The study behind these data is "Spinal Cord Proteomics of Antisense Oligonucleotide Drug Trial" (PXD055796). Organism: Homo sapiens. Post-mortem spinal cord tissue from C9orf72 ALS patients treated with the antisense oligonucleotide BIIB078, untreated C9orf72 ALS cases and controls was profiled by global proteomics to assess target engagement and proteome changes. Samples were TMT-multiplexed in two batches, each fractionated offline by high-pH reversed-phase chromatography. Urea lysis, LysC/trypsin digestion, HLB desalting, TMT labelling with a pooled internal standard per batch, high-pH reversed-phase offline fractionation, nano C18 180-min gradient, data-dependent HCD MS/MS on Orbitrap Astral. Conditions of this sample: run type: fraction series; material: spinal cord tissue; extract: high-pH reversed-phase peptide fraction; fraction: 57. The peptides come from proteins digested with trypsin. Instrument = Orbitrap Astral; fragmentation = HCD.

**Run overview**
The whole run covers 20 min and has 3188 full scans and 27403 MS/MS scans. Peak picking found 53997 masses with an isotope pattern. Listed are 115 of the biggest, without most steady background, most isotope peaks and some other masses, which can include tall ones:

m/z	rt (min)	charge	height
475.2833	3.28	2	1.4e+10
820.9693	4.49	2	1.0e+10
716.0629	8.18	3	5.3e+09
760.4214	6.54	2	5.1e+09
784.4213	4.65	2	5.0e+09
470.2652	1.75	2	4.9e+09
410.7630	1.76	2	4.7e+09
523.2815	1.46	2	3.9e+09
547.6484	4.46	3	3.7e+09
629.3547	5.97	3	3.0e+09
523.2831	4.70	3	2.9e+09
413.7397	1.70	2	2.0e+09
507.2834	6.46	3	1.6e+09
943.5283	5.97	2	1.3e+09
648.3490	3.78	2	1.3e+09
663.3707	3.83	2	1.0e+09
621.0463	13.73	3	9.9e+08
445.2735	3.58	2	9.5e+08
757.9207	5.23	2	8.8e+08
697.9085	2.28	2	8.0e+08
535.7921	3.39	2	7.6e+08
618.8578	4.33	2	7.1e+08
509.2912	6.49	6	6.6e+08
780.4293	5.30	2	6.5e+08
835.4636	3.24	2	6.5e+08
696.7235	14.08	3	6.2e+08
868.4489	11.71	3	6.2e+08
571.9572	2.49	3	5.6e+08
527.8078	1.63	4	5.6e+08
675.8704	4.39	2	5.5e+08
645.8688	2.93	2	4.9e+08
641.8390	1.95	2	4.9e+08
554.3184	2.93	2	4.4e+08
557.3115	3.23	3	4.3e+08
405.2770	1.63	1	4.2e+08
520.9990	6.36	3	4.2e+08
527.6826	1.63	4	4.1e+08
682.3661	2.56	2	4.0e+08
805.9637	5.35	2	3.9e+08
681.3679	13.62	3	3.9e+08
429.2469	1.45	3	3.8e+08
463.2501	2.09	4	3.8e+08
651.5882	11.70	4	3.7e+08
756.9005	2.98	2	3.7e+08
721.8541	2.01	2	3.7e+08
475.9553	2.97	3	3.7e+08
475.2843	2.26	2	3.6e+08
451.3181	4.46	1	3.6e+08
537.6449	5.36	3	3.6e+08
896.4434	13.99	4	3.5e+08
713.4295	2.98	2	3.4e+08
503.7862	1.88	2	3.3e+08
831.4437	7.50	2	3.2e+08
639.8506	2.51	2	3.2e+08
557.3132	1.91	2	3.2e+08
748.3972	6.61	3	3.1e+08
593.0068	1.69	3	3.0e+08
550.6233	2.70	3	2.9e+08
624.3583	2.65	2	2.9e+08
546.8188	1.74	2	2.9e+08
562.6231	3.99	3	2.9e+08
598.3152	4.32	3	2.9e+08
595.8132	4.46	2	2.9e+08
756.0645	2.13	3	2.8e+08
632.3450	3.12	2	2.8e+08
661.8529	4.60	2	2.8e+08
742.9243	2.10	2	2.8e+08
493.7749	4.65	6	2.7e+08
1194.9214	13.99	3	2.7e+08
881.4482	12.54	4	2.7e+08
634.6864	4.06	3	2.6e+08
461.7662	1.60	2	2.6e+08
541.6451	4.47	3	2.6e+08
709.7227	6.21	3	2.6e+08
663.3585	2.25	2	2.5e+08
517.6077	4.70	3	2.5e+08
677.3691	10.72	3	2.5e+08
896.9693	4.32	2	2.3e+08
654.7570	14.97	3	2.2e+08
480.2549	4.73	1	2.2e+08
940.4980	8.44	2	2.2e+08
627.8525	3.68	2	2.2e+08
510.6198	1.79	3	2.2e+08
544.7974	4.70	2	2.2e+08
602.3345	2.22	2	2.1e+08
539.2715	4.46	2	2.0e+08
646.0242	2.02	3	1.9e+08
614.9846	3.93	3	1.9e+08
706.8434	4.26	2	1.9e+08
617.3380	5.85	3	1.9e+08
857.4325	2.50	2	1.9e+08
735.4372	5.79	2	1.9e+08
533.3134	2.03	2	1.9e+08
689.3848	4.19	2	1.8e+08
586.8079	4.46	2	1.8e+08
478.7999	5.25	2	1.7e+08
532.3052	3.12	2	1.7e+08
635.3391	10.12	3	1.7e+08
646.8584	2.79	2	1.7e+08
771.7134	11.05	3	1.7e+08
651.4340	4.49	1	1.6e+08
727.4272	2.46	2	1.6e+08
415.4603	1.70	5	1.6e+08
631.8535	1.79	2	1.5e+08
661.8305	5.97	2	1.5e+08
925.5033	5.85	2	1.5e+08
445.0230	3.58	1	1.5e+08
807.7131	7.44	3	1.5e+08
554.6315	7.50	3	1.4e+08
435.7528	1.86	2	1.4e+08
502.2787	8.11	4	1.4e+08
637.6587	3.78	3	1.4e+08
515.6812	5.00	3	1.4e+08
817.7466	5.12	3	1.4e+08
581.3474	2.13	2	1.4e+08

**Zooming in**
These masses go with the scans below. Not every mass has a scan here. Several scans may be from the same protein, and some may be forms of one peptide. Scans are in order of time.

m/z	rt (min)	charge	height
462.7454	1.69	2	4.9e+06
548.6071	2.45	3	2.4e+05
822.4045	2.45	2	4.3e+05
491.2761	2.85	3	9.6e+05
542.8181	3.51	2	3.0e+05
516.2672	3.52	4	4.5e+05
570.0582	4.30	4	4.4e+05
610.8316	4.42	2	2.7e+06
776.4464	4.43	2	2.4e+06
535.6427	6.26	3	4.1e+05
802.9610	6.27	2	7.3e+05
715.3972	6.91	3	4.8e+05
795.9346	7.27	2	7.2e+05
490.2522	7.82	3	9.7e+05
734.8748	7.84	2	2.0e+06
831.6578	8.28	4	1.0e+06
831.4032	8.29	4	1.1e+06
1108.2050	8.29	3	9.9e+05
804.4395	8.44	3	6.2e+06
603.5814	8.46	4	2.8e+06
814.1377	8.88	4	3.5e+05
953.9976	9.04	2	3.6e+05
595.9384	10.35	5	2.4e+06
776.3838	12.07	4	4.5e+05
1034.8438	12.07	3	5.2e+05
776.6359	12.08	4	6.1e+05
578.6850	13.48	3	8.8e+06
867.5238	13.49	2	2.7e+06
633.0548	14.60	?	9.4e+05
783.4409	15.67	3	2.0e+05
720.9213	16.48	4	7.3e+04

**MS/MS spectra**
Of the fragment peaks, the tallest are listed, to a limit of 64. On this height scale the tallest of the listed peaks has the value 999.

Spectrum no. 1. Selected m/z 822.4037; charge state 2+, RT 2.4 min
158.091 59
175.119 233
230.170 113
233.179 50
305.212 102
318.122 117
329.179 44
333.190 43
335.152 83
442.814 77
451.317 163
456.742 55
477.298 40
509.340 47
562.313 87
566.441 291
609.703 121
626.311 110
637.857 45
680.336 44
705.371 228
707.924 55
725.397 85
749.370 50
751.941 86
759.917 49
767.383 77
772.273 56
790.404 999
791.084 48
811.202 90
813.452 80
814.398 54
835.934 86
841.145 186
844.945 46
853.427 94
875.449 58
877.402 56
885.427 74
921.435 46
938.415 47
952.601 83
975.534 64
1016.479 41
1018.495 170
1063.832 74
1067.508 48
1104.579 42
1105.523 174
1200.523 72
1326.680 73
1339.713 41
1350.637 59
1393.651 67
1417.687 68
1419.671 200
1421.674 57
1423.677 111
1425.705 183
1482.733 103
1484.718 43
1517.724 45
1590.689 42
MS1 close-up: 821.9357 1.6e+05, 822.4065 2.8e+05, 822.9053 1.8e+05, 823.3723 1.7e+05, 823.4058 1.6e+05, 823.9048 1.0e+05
Sequence: (tmtpro)-M(ox)SSPTDASVIC(cam)R
Posterior probability: 99%
Marked peaks:
158.091 → y1-NH3
175.119 → y1
305.212 → intact tag
318.122 → y2-NH3
335.152 → y2
562.313 → b3-CH4SO
626.311 → b3
705.371 → y6
790.404 → prec-CH4SO^2
921.435 → y8
1018.495 → y9
1105.523 → y10

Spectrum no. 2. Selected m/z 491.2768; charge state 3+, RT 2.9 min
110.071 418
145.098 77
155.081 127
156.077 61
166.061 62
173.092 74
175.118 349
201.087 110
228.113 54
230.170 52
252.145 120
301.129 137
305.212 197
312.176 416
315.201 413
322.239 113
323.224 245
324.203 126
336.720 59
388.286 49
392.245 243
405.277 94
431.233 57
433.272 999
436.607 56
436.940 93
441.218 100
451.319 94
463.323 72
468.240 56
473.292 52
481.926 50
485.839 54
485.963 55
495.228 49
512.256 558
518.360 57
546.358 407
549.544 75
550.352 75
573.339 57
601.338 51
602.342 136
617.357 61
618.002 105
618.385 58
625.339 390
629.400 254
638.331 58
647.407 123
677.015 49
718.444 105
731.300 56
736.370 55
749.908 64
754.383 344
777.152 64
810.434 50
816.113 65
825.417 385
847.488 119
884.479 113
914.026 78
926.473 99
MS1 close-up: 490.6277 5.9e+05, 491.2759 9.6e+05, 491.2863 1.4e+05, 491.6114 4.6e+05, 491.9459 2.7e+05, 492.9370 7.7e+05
Sequence: (tmtpro)-QLTAELAEHR
Posterior probability: 99%
Marked peaks:
110.071 → imm H
145.098 → int TA-CO
155.081 → int TA-H2O
173.092 → int TA
175.118 → y1
201.087 → int AE
305.212 → intact tag
312.176 → y2
405.277 → a1
433.272 → b1
441.218 → y3
495.228 → y4-NH3
512.256 → y4
518.360 → a2
546.358 → b2
625.339 → y5
629.400 → b3-H2O
647.407 → b3
718.444 → b4
736.370 → y6-H2O
754.383 → y6
825.417 → y7
847.488 → b5
926.473 → y8

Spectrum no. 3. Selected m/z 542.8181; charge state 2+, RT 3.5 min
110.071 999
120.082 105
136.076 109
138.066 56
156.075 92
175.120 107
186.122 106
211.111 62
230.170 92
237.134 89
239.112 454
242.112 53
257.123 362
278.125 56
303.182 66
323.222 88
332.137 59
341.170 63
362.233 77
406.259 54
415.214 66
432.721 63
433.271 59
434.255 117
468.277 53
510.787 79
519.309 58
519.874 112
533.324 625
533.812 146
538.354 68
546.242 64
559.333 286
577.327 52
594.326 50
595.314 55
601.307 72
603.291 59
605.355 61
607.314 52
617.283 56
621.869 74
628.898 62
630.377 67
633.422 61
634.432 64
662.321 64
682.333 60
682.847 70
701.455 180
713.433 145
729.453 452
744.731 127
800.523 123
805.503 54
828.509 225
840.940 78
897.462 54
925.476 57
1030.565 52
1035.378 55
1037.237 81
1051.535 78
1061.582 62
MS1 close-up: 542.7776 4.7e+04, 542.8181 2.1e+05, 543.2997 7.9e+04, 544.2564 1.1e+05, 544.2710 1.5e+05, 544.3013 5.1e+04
Sequence: (tmtpro)-EVPVVHT
Posterior probability: 90%
Marked peaks:
110.071 → imm H
237.134 → int VH
239.112 → y2-H2O
257.123 → y2
406.259 → a1
434.255 → b1
533.324 → b2
533.812 → prec-H2O^2
630.377 → b3
800.523 → a5
828.509 → b5

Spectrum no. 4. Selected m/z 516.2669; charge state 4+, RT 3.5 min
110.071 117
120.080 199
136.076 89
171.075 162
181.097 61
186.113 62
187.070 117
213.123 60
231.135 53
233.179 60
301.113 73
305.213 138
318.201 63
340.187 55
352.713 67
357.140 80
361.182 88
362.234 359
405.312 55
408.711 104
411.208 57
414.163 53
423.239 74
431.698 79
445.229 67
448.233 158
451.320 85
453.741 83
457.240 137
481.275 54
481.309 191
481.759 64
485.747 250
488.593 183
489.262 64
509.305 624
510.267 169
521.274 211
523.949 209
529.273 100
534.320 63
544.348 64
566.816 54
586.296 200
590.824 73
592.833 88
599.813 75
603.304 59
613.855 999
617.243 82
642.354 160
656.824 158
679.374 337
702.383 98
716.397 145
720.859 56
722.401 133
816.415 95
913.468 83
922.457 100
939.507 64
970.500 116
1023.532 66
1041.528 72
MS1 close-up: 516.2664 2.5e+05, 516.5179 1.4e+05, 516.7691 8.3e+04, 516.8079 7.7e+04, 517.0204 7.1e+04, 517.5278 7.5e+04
Sequence: none found

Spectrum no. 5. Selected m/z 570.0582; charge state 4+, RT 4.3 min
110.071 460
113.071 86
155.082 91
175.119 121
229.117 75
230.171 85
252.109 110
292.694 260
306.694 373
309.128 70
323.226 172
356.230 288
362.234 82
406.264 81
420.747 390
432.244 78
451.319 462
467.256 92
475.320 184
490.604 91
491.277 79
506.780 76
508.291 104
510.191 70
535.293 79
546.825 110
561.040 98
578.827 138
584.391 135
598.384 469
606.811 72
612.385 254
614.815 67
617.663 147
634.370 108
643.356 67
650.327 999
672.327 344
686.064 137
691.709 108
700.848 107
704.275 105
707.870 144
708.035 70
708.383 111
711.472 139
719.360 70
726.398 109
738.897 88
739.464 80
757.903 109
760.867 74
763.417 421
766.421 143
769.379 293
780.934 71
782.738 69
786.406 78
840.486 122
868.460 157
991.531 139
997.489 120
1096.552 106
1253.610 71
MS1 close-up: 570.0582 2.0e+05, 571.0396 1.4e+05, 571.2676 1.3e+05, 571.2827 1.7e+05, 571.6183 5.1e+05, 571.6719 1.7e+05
Sequence: (tmtpro)-ETDLVEEHNGHIFK(tmtpro) picked at isotope +1
Posterior probability: 99%
Marked peaks:
110.071 → imm H
309.128 → int HNG
406.264 → a1
451.319 → y1
510.191 → int EEHN
578.827 → y7^2
598.384 → y2
643.356 → y8^2
650.327 → b3
707.870 → y9^2
711.472 → y3
763.417 → b4
991.531 → b6

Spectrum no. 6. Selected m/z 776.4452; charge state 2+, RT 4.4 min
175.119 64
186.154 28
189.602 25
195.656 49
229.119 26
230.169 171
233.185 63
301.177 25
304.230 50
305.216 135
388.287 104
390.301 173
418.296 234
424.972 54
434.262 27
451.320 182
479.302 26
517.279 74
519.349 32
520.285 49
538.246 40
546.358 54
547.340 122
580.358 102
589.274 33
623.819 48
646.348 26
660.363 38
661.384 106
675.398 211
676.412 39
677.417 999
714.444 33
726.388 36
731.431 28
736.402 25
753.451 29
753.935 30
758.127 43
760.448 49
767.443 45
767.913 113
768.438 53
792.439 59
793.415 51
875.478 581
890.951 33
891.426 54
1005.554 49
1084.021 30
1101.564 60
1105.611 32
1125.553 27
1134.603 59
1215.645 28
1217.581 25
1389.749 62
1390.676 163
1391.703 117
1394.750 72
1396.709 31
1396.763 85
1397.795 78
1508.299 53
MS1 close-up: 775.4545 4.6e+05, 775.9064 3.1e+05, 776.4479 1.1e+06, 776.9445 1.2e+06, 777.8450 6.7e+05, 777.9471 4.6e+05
Sequence: (tmtpro)-IENVDPEK(tmtpro)
Posterior probability: 99%
Marked peaks:
305.216 → intact tag
390.301 → a1
418.296 → b1
451.320 → y1
519.349 → a2
547.340 → b2
580.358 → y2
661.384 → b3
677.417 → y3
760.448 → b4
767.443 → prec-H2O^2
792.439 → y4
875.478 → b5
1005.554 → y6
1101.564 → b7
1134.603 → y7

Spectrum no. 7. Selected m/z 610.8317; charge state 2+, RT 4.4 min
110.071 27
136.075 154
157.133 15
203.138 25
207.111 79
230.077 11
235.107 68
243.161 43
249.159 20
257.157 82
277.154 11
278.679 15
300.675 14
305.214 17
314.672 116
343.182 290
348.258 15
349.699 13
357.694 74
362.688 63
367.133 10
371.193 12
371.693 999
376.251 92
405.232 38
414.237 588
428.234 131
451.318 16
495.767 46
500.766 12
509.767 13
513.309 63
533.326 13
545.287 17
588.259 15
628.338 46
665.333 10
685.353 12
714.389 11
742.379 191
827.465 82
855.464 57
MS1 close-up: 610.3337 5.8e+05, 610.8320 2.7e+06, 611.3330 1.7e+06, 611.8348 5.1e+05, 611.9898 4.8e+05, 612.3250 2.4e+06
Sequence: (tmtpro)-AHDGGIYAI
Posterior probability: 99%
Marked peaks:
110.071 → imm H
136.075 → imm Y
203.138 → y2
207.111 → int YA-CO
230.077 → int DGG
235.107 → int YA
249.159 → int IY-CO
277.154 → int IY
305.214 → intact tag
343.182 → b4^2
348.258 → a1
362.688 → b5-H2O^2
367.133 → int HDGG
371.693 → b5^2
376.251 → b1
428.234 → b6^2
500.766 → b7-H2O^2
509.767 → b7^2
513.309 → b2
545.287 → b8^2
628.338 → b3
685.353 → b4
742.379 → b5
827.465 → a6
855.464 → b6

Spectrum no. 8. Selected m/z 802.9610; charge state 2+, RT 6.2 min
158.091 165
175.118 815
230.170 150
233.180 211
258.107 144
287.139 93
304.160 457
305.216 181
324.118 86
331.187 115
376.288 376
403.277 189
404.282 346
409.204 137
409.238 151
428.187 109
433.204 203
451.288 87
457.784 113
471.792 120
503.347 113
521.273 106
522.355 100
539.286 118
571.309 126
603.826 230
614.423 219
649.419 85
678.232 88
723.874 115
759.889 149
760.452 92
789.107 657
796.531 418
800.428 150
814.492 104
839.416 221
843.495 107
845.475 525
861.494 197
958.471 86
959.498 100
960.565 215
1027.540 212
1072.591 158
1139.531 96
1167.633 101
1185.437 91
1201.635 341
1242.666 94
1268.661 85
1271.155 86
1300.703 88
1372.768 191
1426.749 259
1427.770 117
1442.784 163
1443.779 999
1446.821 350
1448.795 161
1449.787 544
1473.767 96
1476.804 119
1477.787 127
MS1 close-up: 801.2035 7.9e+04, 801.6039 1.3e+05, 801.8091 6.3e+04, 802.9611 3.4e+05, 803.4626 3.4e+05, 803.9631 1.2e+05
Sequence: (tmtpro)-VVQETVLVEER
Posterior probability: 99%
Marked peaks:
158.091 → y1-NH3
175.118 → y1
287.139 → y2-NH3
304.160 → y2
305.216 → intact tag
376.288 → a1
404.282 → b1
433.204 → y3
503.347 → b2
760.452 → b4
843.495 → b5-H2O
845.475 → y7
861.494 → b5
960.565 → b6
1201.635 → y10

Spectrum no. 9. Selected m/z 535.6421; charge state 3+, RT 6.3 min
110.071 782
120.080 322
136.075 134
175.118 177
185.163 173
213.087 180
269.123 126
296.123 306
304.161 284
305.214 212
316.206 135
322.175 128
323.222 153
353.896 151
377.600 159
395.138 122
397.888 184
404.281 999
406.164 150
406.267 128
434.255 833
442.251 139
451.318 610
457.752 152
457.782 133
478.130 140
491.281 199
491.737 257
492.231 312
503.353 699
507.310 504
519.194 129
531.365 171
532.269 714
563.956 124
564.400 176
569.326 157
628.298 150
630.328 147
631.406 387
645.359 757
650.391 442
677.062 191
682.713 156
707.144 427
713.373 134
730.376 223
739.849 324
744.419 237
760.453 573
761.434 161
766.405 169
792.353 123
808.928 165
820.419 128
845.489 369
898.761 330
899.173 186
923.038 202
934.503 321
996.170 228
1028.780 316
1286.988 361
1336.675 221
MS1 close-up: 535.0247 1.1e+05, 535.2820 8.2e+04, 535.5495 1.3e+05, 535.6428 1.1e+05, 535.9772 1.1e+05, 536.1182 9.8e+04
Same neutral mass as scan 8, at another charge and at about the same time. Shared peaks include that scan's b1, b2, b4, y1 and y2.
Sequence: (tmtpro)-VVQETVLVEER
Posterior probability: 99%
Marked peaks:
175.118 → y1
304.161 → y2
305.214 → intact tag
404.281 → b1
503.353 → b2
532.269 → y4
631.406 → b3
645.359 → y5
744.419 → y6
760.453 → b4

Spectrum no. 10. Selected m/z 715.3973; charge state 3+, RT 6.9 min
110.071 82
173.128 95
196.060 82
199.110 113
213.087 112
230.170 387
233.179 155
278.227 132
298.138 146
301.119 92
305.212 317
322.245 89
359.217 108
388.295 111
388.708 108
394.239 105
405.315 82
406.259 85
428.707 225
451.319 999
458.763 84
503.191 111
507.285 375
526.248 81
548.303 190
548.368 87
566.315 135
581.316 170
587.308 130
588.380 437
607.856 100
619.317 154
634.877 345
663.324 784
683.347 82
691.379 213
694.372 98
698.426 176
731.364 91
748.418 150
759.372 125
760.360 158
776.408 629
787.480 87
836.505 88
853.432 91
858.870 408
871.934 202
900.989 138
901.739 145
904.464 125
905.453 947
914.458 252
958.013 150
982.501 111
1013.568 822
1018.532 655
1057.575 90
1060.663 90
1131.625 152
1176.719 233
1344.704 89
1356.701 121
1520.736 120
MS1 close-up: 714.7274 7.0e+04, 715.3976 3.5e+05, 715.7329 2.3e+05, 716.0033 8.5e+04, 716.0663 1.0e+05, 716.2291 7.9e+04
Sequence: (tmtpro)-GADDIELLPEAQHK(tmtpro)
Posterior probability: 99%
Marked peaks:
110.071 → imm H
298.138 → int PEA
305.212 → intact tag
394.239 → y4^2
451.319 → y1
458.763 → y5^2
507.285 → y6^2
548.303 → b3
588.380 → y2
663.324 → b4
698.426 → y3-H2O
748.418 → a5
776.408 → b5
787.480 → y4
905.453 → b6
1013.568 → y6
1018.532 → b7
1131.625 → b8

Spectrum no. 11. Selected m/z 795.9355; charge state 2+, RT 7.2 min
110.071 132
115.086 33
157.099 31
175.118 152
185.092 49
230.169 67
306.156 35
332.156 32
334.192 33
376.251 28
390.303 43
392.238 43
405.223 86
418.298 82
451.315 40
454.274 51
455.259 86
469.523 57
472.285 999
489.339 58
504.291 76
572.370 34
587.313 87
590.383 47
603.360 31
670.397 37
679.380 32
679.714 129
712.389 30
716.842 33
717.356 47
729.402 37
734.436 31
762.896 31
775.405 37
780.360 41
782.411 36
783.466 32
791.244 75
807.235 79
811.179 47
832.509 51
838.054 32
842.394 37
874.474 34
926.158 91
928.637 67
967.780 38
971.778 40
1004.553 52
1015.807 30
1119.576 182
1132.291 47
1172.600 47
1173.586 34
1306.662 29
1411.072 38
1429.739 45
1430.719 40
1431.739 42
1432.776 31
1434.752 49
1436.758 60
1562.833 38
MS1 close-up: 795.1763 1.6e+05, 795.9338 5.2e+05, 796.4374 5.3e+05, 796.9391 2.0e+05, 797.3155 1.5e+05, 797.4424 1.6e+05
Sequence: (tmtpro)-LATLEGDDPSLR
Posterior probability: 99%
Marked peaks:
175.118 → y1
185.092 → int PS
390.303 → a1
418.298 → b1
454.274 → y4-H2O
455.259 → y4-NH3
472.285 → y4
489.339 → b2
572.370 → b3-H2O
587.313 → y5
590.383 → b3
832.509 → b5
1004.553 → b7
1119.576 → b8
1173.586 → y11

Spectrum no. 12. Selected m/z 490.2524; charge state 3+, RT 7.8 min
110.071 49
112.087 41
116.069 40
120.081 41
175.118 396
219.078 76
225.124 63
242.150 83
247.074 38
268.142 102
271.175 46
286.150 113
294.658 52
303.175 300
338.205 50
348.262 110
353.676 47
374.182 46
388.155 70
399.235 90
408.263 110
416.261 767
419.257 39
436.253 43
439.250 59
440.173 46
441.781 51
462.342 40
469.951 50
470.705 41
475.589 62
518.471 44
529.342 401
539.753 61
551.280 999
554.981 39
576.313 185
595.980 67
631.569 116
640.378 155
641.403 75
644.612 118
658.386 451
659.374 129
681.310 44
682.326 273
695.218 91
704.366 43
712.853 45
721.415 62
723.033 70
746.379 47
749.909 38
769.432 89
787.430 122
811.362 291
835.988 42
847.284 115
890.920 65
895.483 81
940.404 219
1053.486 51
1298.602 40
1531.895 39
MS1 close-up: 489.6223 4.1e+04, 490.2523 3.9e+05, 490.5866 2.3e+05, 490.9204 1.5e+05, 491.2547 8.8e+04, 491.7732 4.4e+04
Sequence: (tmtpro)-MDMEEIIQR
Posterior probability: 99%
Marked peaks:
112.087 → imm R-NH3
175.118 → y1
219.078 → int DM-CO
242.150 → int IQ
247.074 → int DM
286.150 → y2-NH3
303.175 → y2
399.235 → y3-NH3
416.261 → y3
436.253 → b1
529.342 → y4
551.280 → b2
640.378 → y5-H2O
658.386 → y5
682.326 → b3
787.430 → y6
811.362 → b4
940.404 → b5
1053.486 → b6

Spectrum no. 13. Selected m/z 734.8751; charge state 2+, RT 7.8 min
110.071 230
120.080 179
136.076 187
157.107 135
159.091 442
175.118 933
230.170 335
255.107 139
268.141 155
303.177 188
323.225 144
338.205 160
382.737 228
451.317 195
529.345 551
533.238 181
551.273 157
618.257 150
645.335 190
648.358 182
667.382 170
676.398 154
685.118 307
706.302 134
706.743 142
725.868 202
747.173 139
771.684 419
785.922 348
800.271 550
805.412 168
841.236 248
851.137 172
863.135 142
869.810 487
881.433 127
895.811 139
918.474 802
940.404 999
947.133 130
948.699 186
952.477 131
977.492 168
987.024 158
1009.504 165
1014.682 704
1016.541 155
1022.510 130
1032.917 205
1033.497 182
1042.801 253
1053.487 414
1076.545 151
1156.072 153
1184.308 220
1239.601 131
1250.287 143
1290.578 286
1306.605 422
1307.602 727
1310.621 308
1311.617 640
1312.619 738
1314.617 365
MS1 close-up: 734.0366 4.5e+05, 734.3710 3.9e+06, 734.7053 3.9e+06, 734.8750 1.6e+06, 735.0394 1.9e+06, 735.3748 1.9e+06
Same neutral mass as scan 12, at another charge and at about the same time. Shared peaks include scan 12's b2, b5, b6, y1, y2 and y4.
Sequence: (tmtpro)-MDMEEIIQR
Posterior probability: 99%
Marked peaks:
157.107 → y1-H2O
175.118 → y1
303.177 → y2
529.345 → y4
551.273 → b2
725.868 → prec-H2O^2
918.474 → y7
940.404 → b5
1033.497 → y8
1053.487 → b6

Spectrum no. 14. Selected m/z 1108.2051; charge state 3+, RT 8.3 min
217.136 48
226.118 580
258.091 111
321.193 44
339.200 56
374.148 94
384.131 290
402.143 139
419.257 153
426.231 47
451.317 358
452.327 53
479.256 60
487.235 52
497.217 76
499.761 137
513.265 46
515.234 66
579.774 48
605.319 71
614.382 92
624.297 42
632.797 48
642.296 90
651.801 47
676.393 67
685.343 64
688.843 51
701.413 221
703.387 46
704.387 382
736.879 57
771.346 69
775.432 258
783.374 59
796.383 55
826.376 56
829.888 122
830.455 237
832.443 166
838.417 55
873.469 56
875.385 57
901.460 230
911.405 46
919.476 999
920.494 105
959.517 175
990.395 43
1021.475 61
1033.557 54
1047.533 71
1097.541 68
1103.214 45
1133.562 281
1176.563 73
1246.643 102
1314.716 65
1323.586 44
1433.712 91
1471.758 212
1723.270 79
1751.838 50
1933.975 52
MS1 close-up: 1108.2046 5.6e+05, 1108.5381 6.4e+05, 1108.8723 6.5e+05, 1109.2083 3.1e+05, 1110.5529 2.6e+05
Sequence: (tmtpro)-NEGVAGSPC(cam)GSLMEGTPQISSEESYK(tmtpro)
Posterior probability: 99%
Marked peaks:
226.118 → int PQ
258.091 → int PC(cam)
339.200 → int PQI
402.143 → int GSPC(cam)
419.257 → b1
426.231 → int PQIS
451.317 → y1
513.265 → int PQISS
605.319 → b3
614.382 → y2
676.393 → a4
701.413 → y3
704.387 → b4
775.432 → b5
830.455 → y4
832.443 → b6
901.460 → b7-H2O
919.476 → b7
1133.562 → y7
1176.563 → b9
1246.643 → y8
1433.712 → b12
1471.758 → y10

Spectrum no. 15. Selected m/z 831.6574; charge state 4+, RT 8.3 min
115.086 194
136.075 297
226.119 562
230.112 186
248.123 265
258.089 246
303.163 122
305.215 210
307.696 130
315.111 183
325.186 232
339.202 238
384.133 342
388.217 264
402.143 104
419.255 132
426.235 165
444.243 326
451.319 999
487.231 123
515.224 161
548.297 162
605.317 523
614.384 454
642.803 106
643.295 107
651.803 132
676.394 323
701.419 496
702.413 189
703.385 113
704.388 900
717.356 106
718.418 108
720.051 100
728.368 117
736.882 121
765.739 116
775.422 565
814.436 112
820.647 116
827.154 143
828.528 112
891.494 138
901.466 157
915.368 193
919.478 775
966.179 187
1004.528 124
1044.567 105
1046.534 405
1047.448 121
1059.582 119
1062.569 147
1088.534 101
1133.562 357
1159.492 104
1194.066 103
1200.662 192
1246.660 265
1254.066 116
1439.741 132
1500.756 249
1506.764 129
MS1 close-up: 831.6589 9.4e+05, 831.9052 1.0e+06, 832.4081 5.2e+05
Sequence: (tmtpro)-NEGVAGSPC(cam)GSLMEGTPQISSEESYK(tmtpro) picked at isotope +1
Posterior probability: 90%
Marked peaks:
136.075 → imm Y
226.119 → int PQ
258.089 → int PC(cam)
305.215 → intact tag
307.696 → y2^2
315.111 → int PC(cam)G
339.202 → int PQI
402.143 → int GSPC(cam)
419.255 → b1
426.235 → int PQIS
451.319 → y1
515.224 → int PC(cam)GSL
548.297 → b2
605.317 → b3
614.384 → y2
676.394 → a4
701.419 → y3
704.388 → b4
775.422 → b5
814.436 → b6-H2O
827.154 → prec-NH3^4
901.466 → b7-H2O
919.478 → b7
1046.534 → y6
1133.562 → y7
1194.066 → y19-NH3^2
1246.660 → y8

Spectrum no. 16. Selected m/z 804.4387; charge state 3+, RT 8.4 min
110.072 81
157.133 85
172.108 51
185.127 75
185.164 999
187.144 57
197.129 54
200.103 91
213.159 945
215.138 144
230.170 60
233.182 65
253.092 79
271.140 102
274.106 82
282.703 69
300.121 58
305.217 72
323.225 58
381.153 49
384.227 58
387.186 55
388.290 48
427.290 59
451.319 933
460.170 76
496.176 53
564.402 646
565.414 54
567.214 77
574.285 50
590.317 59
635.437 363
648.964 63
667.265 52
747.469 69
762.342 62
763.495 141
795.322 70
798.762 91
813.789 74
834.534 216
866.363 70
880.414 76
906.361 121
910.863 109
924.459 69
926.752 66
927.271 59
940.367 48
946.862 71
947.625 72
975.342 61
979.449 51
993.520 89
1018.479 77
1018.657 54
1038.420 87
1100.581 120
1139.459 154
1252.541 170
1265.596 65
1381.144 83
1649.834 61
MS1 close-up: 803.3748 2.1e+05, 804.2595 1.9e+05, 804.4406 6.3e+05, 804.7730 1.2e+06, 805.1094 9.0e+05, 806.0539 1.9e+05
Sequence: IVITGDADIDHDQALAQAIK(tmtpro)
Posterior probability: 99%
Marked peaks:
110.072 → imm H
157.133 → int AL-CO
172.108 → int QA-CO
185.127 → int AL
185.164 → a2
187.144 → int IT-CO
197.129 → int IT-H2O
200.103 → int QA
213.159 → b2
215.138 → int IT
253.092 → int DH
271.140 → int AQA
282.703 → y2^2
381.153 → int HDQ
387.186 → int ITGD
427.290 → b4
451.319 → y1
496.176 → int DHDQ
564.402 → y2
635.437 → y3
763.495 → y4
798.762 → prec-NH3^3
834.534 → y5
924.459 → b18^2
947.625 → y6
1018.657 → y7
1265.596 → b12

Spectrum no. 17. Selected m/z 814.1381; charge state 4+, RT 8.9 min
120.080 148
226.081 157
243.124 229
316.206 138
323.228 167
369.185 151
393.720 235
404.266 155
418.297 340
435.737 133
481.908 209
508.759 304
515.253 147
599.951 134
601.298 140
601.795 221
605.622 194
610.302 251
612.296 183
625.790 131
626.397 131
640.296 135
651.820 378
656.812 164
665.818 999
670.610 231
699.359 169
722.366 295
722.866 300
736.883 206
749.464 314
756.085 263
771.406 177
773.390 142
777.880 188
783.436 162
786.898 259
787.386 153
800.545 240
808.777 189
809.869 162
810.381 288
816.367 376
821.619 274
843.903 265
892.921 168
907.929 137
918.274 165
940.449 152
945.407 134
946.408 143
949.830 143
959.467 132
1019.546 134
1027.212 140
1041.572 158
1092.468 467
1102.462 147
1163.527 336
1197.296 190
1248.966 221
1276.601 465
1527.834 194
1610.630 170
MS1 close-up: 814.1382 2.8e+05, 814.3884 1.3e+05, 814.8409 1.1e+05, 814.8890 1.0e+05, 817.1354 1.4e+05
Sequence: (tmtpro)-LHAC(cam)TEEGQLENQVIAFEWDEM(ox)QR
Posterior probability: 90%
Marked peaks:
120.080 → imm F
393.720 → b4^2
418.297 → b1
508.759 → b6^2
515.253 → y4-CH4SO
601.795 → b8^2
626.397 → b3
656.812 → b9-H2O^2
665.818 → b9^2
722.366 → b10^2
722.866 → b10^2+i
777.880 → b11-H2O^2
786.898 → b11^2
809.869 → prec-NH3^4
816.367 → y6-CH4SO
843.903 → b12^2
907.929 → b13^2
945.407 → y7-CH4SO
946.408 → y7-CH4SO+i
1092.468 → y8-CH4SO
1276.601 → y10-CH4SO

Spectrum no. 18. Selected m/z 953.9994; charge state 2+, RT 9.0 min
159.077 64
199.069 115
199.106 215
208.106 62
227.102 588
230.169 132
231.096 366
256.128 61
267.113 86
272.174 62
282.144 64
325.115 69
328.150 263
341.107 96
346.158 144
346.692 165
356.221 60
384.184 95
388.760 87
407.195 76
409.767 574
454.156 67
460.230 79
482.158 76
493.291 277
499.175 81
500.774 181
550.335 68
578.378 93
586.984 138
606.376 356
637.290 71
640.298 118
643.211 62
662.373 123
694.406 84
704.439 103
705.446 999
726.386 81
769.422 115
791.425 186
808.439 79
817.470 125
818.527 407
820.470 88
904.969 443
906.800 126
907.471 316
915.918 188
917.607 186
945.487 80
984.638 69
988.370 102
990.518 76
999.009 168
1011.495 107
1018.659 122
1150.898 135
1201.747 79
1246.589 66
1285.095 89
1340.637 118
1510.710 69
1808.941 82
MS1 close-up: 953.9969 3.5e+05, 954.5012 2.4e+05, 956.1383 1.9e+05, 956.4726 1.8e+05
Sequence: (tmtpro)-TSLVIVESADNQPET
Posterior probability: 65%
Marked peaks:
231.096 → y2-H2O
328.150 → y3-H2O
346.158 → y3
493.291 → b2
578.378 → a3
606.376 → b3
705.446 → b4
818.527 → b5
917.607 → b6
945.487 → prec-NH3^2

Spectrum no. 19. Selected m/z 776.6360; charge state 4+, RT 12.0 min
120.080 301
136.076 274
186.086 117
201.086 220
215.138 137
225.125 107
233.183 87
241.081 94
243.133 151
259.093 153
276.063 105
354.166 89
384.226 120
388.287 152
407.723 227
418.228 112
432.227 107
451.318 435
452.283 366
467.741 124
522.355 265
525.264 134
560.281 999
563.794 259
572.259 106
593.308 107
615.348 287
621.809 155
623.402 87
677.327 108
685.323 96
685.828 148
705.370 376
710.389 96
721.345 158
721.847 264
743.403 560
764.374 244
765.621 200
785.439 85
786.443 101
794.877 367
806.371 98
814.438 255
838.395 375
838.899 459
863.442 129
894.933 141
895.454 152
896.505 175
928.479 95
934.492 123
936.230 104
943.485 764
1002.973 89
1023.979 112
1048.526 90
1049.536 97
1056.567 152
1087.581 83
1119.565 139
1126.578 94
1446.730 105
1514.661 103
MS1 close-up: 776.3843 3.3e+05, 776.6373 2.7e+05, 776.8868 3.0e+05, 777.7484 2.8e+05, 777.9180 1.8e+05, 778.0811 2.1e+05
Sequence: (tmtpro)-FYQAELEELSFAEDTEEC(cam)RK(tmtpro) picked at isotope +1
Posterior probability: 99%
Marked peaks:
120.080 → imm F
136.076 → imm Y
201.086 → int AE
215.138 → int EL-CO
225.125 → int EL-H2O
241.081 → int EE-H2O
243.133 → int EL
259.093 → int EE
384.226 → y3^2
451.318 → y1
452.283 → b1
563.794 → y6^2
615.348 → b2
685.828 → y8^2
721.345 → y9^2
721.847 → y9^2+i
743.403 → b3
786.443 → a4
794.877 → y10^2
814.438 → b4
838.395 → y11^2
838.899 → y11^2+i
894.933 → y12^2
896.505 → y4
943.485 → b5
1023.979 → y14^2
1056.567 → b6
1126.578 → y6

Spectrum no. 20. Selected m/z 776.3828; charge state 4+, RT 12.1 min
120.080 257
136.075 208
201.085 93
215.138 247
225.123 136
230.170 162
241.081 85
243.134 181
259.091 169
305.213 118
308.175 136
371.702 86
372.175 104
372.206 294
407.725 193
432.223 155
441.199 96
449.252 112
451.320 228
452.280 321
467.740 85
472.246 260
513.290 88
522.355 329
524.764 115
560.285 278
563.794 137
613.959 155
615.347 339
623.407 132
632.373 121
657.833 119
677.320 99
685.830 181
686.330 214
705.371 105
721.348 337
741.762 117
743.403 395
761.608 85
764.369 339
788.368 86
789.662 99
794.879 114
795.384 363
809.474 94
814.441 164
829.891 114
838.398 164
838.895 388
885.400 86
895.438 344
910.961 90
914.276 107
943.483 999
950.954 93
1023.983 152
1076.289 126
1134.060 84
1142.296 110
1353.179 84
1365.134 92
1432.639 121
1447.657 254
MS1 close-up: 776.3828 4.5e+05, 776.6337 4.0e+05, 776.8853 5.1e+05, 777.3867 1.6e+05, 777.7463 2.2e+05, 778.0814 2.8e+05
Sequence: (tmtpro)-FYQAELEELSFAEDTEEC(cam)RK(tmtpro)
Posterior probability: 99%
Marked peaks:
120.080 → imm F
136.075 → imm Y
305.213 → intact tag
372.175 → int ELE
451.320 → y1
452.280 → b1
563.794 → y6^2
615.347 → b2
677.320 → y8-NH3^2
685.830 → y8^2
686.330 → y8^2+i
721.348 → y9^2
743.403 → b3
794.879 → y10^2
814.441 → b4
829.891 → y11-NH3^2
838.398 → y11^2
943.483 → b5
950.954 → y13-NH3^2
1023.983 → y14^2

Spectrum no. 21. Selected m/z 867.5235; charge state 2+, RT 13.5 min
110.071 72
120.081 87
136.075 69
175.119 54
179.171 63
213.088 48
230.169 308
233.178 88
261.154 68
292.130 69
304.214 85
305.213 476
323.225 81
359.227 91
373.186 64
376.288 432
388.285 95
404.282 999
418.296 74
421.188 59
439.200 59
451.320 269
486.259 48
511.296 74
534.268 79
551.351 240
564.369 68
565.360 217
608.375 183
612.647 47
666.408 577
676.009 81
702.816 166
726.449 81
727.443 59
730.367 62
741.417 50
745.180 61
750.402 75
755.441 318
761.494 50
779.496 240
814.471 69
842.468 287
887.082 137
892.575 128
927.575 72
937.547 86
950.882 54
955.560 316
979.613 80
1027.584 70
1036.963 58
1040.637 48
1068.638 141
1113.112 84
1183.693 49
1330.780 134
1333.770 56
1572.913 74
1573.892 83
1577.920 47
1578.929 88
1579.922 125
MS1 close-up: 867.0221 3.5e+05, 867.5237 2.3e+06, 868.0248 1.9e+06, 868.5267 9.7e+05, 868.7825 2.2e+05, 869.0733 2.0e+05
Sequence: (tmtpro)-VFGFSLITNK(tmtpro)
Posterior probability: 99%
Marked peaks:
120.081 → imm F
292.130 → int GFS
305.213 → intact tag
376.288 → a1
404.282 → b1
439.200 → int FGFS
451.320 → y1
551.351 → b2
565.360 → y2
608.375 → b3
666.408 → y3
727.443 → a4
755.441 → b4
761.494 → y4-H2O
779.496 → y4
842.468 → b5
892.575 → y5
937.547 → b6-H2O
955.560 → b6
979.613 → y6
1068.638 → b7
1183.693 → y8
1330.780 → y9

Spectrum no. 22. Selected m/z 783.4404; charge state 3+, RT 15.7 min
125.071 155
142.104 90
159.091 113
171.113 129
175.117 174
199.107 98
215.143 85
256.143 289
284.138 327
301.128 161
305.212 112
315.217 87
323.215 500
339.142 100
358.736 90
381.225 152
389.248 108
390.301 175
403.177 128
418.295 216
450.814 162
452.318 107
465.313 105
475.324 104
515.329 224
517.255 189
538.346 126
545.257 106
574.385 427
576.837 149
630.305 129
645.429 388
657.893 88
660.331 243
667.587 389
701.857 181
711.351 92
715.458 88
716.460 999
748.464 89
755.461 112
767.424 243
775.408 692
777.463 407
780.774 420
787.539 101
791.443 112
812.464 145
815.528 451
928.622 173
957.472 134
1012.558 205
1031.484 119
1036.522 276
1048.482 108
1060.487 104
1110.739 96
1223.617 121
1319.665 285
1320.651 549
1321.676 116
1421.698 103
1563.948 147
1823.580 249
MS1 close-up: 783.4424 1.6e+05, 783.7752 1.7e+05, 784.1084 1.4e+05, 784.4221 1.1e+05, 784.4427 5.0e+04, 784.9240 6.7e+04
Sequence: (tmtpro)-IGVAAVITPWNFPSAMITR
Posterior probability: 99%
Marked peaks:
159.091 → imm W
175.117 → y1
305.212 → intact tag
389.248 → y3
390.301 → a1
418.295 → b1
475.324 → b2
574.385 → b3
645.429 → b4
660.331 → y11^2
701.857 → y12-H2O^2
716.460 → b5
775.408 → y7
787.539 → a6
815.528 → b6
928.622 → b7
1036.522 → y9
1319.665 → y11

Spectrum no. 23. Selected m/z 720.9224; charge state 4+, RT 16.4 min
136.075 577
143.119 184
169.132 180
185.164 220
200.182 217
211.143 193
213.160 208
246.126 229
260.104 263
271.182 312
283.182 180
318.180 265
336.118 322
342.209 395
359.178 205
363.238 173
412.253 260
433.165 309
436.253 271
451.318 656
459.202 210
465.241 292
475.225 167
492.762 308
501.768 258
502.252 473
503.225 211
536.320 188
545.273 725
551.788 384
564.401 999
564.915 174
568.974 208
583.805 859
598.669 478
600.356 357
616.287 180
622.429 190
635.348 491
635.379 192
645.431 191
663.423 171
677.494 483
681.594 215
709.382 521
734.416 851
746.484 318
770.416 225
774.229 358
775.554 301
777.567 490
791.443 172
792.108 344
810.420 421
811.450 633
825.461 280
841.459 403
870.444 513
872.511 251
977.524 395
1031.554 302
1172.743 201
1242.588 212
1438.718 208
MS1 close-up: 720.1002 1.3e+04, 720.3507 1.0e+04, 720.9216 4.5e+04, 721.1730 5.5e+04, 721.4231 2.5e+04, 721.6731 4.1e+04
Sequence: (tmtpro)-C(cam)VAVGPGGYAVVVC(cam)IGQIVLLK(tmtpro)
Posterior probability: 90%
Marked peaks:
136.075 → imm Y
412.253 → int IGQI
451.318 → y1
459.202 → int C(cam)IGQ
465.241 → b1
536.320 → a2
545.273 → int PGGYAV
564.401 → y2
635.348 → b3
734.416 → b4
791.443 → b5

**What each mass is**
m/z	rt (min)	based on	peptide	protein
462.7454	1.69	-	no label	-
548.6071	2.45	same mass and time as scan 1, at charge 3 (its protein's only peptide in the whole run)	(tmtpro)-M(ox)SSPTDASVIC(cam)R	SUSD2 (rests on one peptide)
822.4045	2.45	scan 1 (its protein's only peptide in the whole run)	(tmtpro)-M(ox)SSPTDASVIC(cam)R	SUSD2 (rests on one peptide)
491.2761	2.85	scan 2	(tmtpro)-QLTAELAEHR	PSD2
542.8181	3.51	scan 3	(tmtpro)-EVPVVHT	EPB41L3
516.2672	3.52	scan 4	no label	-
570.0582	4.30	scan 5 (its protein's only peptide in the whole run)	(tmtpro)-ETDLVEEHNGHIFK(tmtpro) picked at isotope +1	MYO9A (rests on one peptide)
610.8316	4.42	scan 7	(tmtpro)-AHDGGIYAI	WDR1
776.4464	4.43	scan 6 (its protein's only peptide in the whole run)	(tmtpro)-IENVDPEK(tmtpro)	NAPG (rests on one peptide)
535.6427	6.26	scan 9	(tmtpro)-VVQETVLVEER	EPB41L3
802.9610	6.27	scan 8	(tmtpro)-VVQETVLVEER	EPB41L3
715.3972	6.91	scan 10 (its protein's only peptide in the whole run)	(tmtpro)-GADDIELLPEAQHK(tmtpro)	MTHFD1 (rests on one peptide)
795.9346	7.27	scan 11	(tmtpro)-LATLEGDDPSLR	PSD2
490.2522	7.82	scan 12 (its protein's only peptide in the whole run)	(tmtpro)-MDMEEIIQR	PAIP1 (rests on one peptide)
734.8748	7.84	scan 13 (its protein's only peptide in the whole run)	(tmtpro)-MDMEEIIQR	PAIP1 (rests on one peptide)
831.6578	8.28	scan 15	(tmtpro)-NEGVAGSPC(cam)GSLMEGTPQISSEESYK(tmtpro) picked at isotope +1	ANK2
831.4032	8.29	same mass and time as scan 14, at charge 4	(tmtpro)-NEGVAGSPC(cam)GSLMEGTPQISSEESYK(tmtpro)	ANK2
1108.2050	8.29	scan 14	(tmtpro)-NEGVAGSPC(cam)GSLMEGTPQISSEESYK(tmtpro)	ANK2
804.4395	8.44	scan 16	IVITGDADIDHDQALAQAIK(tmtpro)	EPB41L3
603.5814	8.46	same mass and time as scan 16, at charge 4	IVITGDADIDHDQALAQAIK(tmtpro)	EPB41L3
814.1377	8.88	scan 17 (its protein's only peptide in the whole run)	(tmtpro)-LHAC(cam)TEEGQLENQVIAFEWDEM(ox)QR	SNX27 (rests on one peptide)
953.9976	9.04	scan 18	(tmtpro)-TSLVIVESADNQPET (uncertain)	ANK2, if the peptide is right
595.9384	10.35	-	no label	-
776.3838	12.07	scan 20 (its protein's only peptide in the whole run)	(tmtpro)-FYQAELEELSFAEDTEEC(cam)RK(tmtpro)	SERPINB8 (rests on one peptide)
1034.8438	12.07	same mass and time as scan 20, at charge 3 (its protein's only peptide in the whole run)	(tmtpro)-FYQAELEELSFAEDTEEC(cam)RK(tmtpro)	SERPINB8 (rests on one peptide)
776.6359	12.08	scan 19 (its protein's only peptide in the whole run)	(tmtpro)-FYQAELEELSFAEDTEEC(cam)RK(tmtpro) picked at isotope +1	SERPINB8 (rests on one peptide)
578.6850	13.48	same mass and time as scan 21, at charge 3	(tmtpro)-VFGFSLITNK(tmtpro)	PNP
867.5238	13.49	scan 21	(tmtpro)-VFGFSLITNK(tmtpro)	PNP
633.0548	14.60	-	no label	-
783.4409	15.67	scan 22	(tmtpro)-IGVAAVITPWNFPSAMITR	ALDH5A1
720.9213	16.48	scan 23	(tmtpro)-C(cam)VAVGPGGYAVVVC(cam)IGQIVLLK(tmtpro)	WDR1

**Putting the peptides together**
- Scans 2 and 11: 2 peptides of PH and SEC7 domain-containing protein 2 (PSD2, Q9BQI7). These scans cover residues 669-678 and 733-744 of its 771 residues.
- Scans 3, 8, 9 and 16: 3 peptides of Band 4.1-like protein 3 (EPB41L3, Q9Y2J2). These scans cover residues 851-861, 974-980 and 1039-1058 of its 1087 residues.
- Scans 7 and 23: 2 peptides of WD repeat-containing protein 1 (WDR1, O75083). These scans cover residues 232-240 and 412-433 of its 606 residues.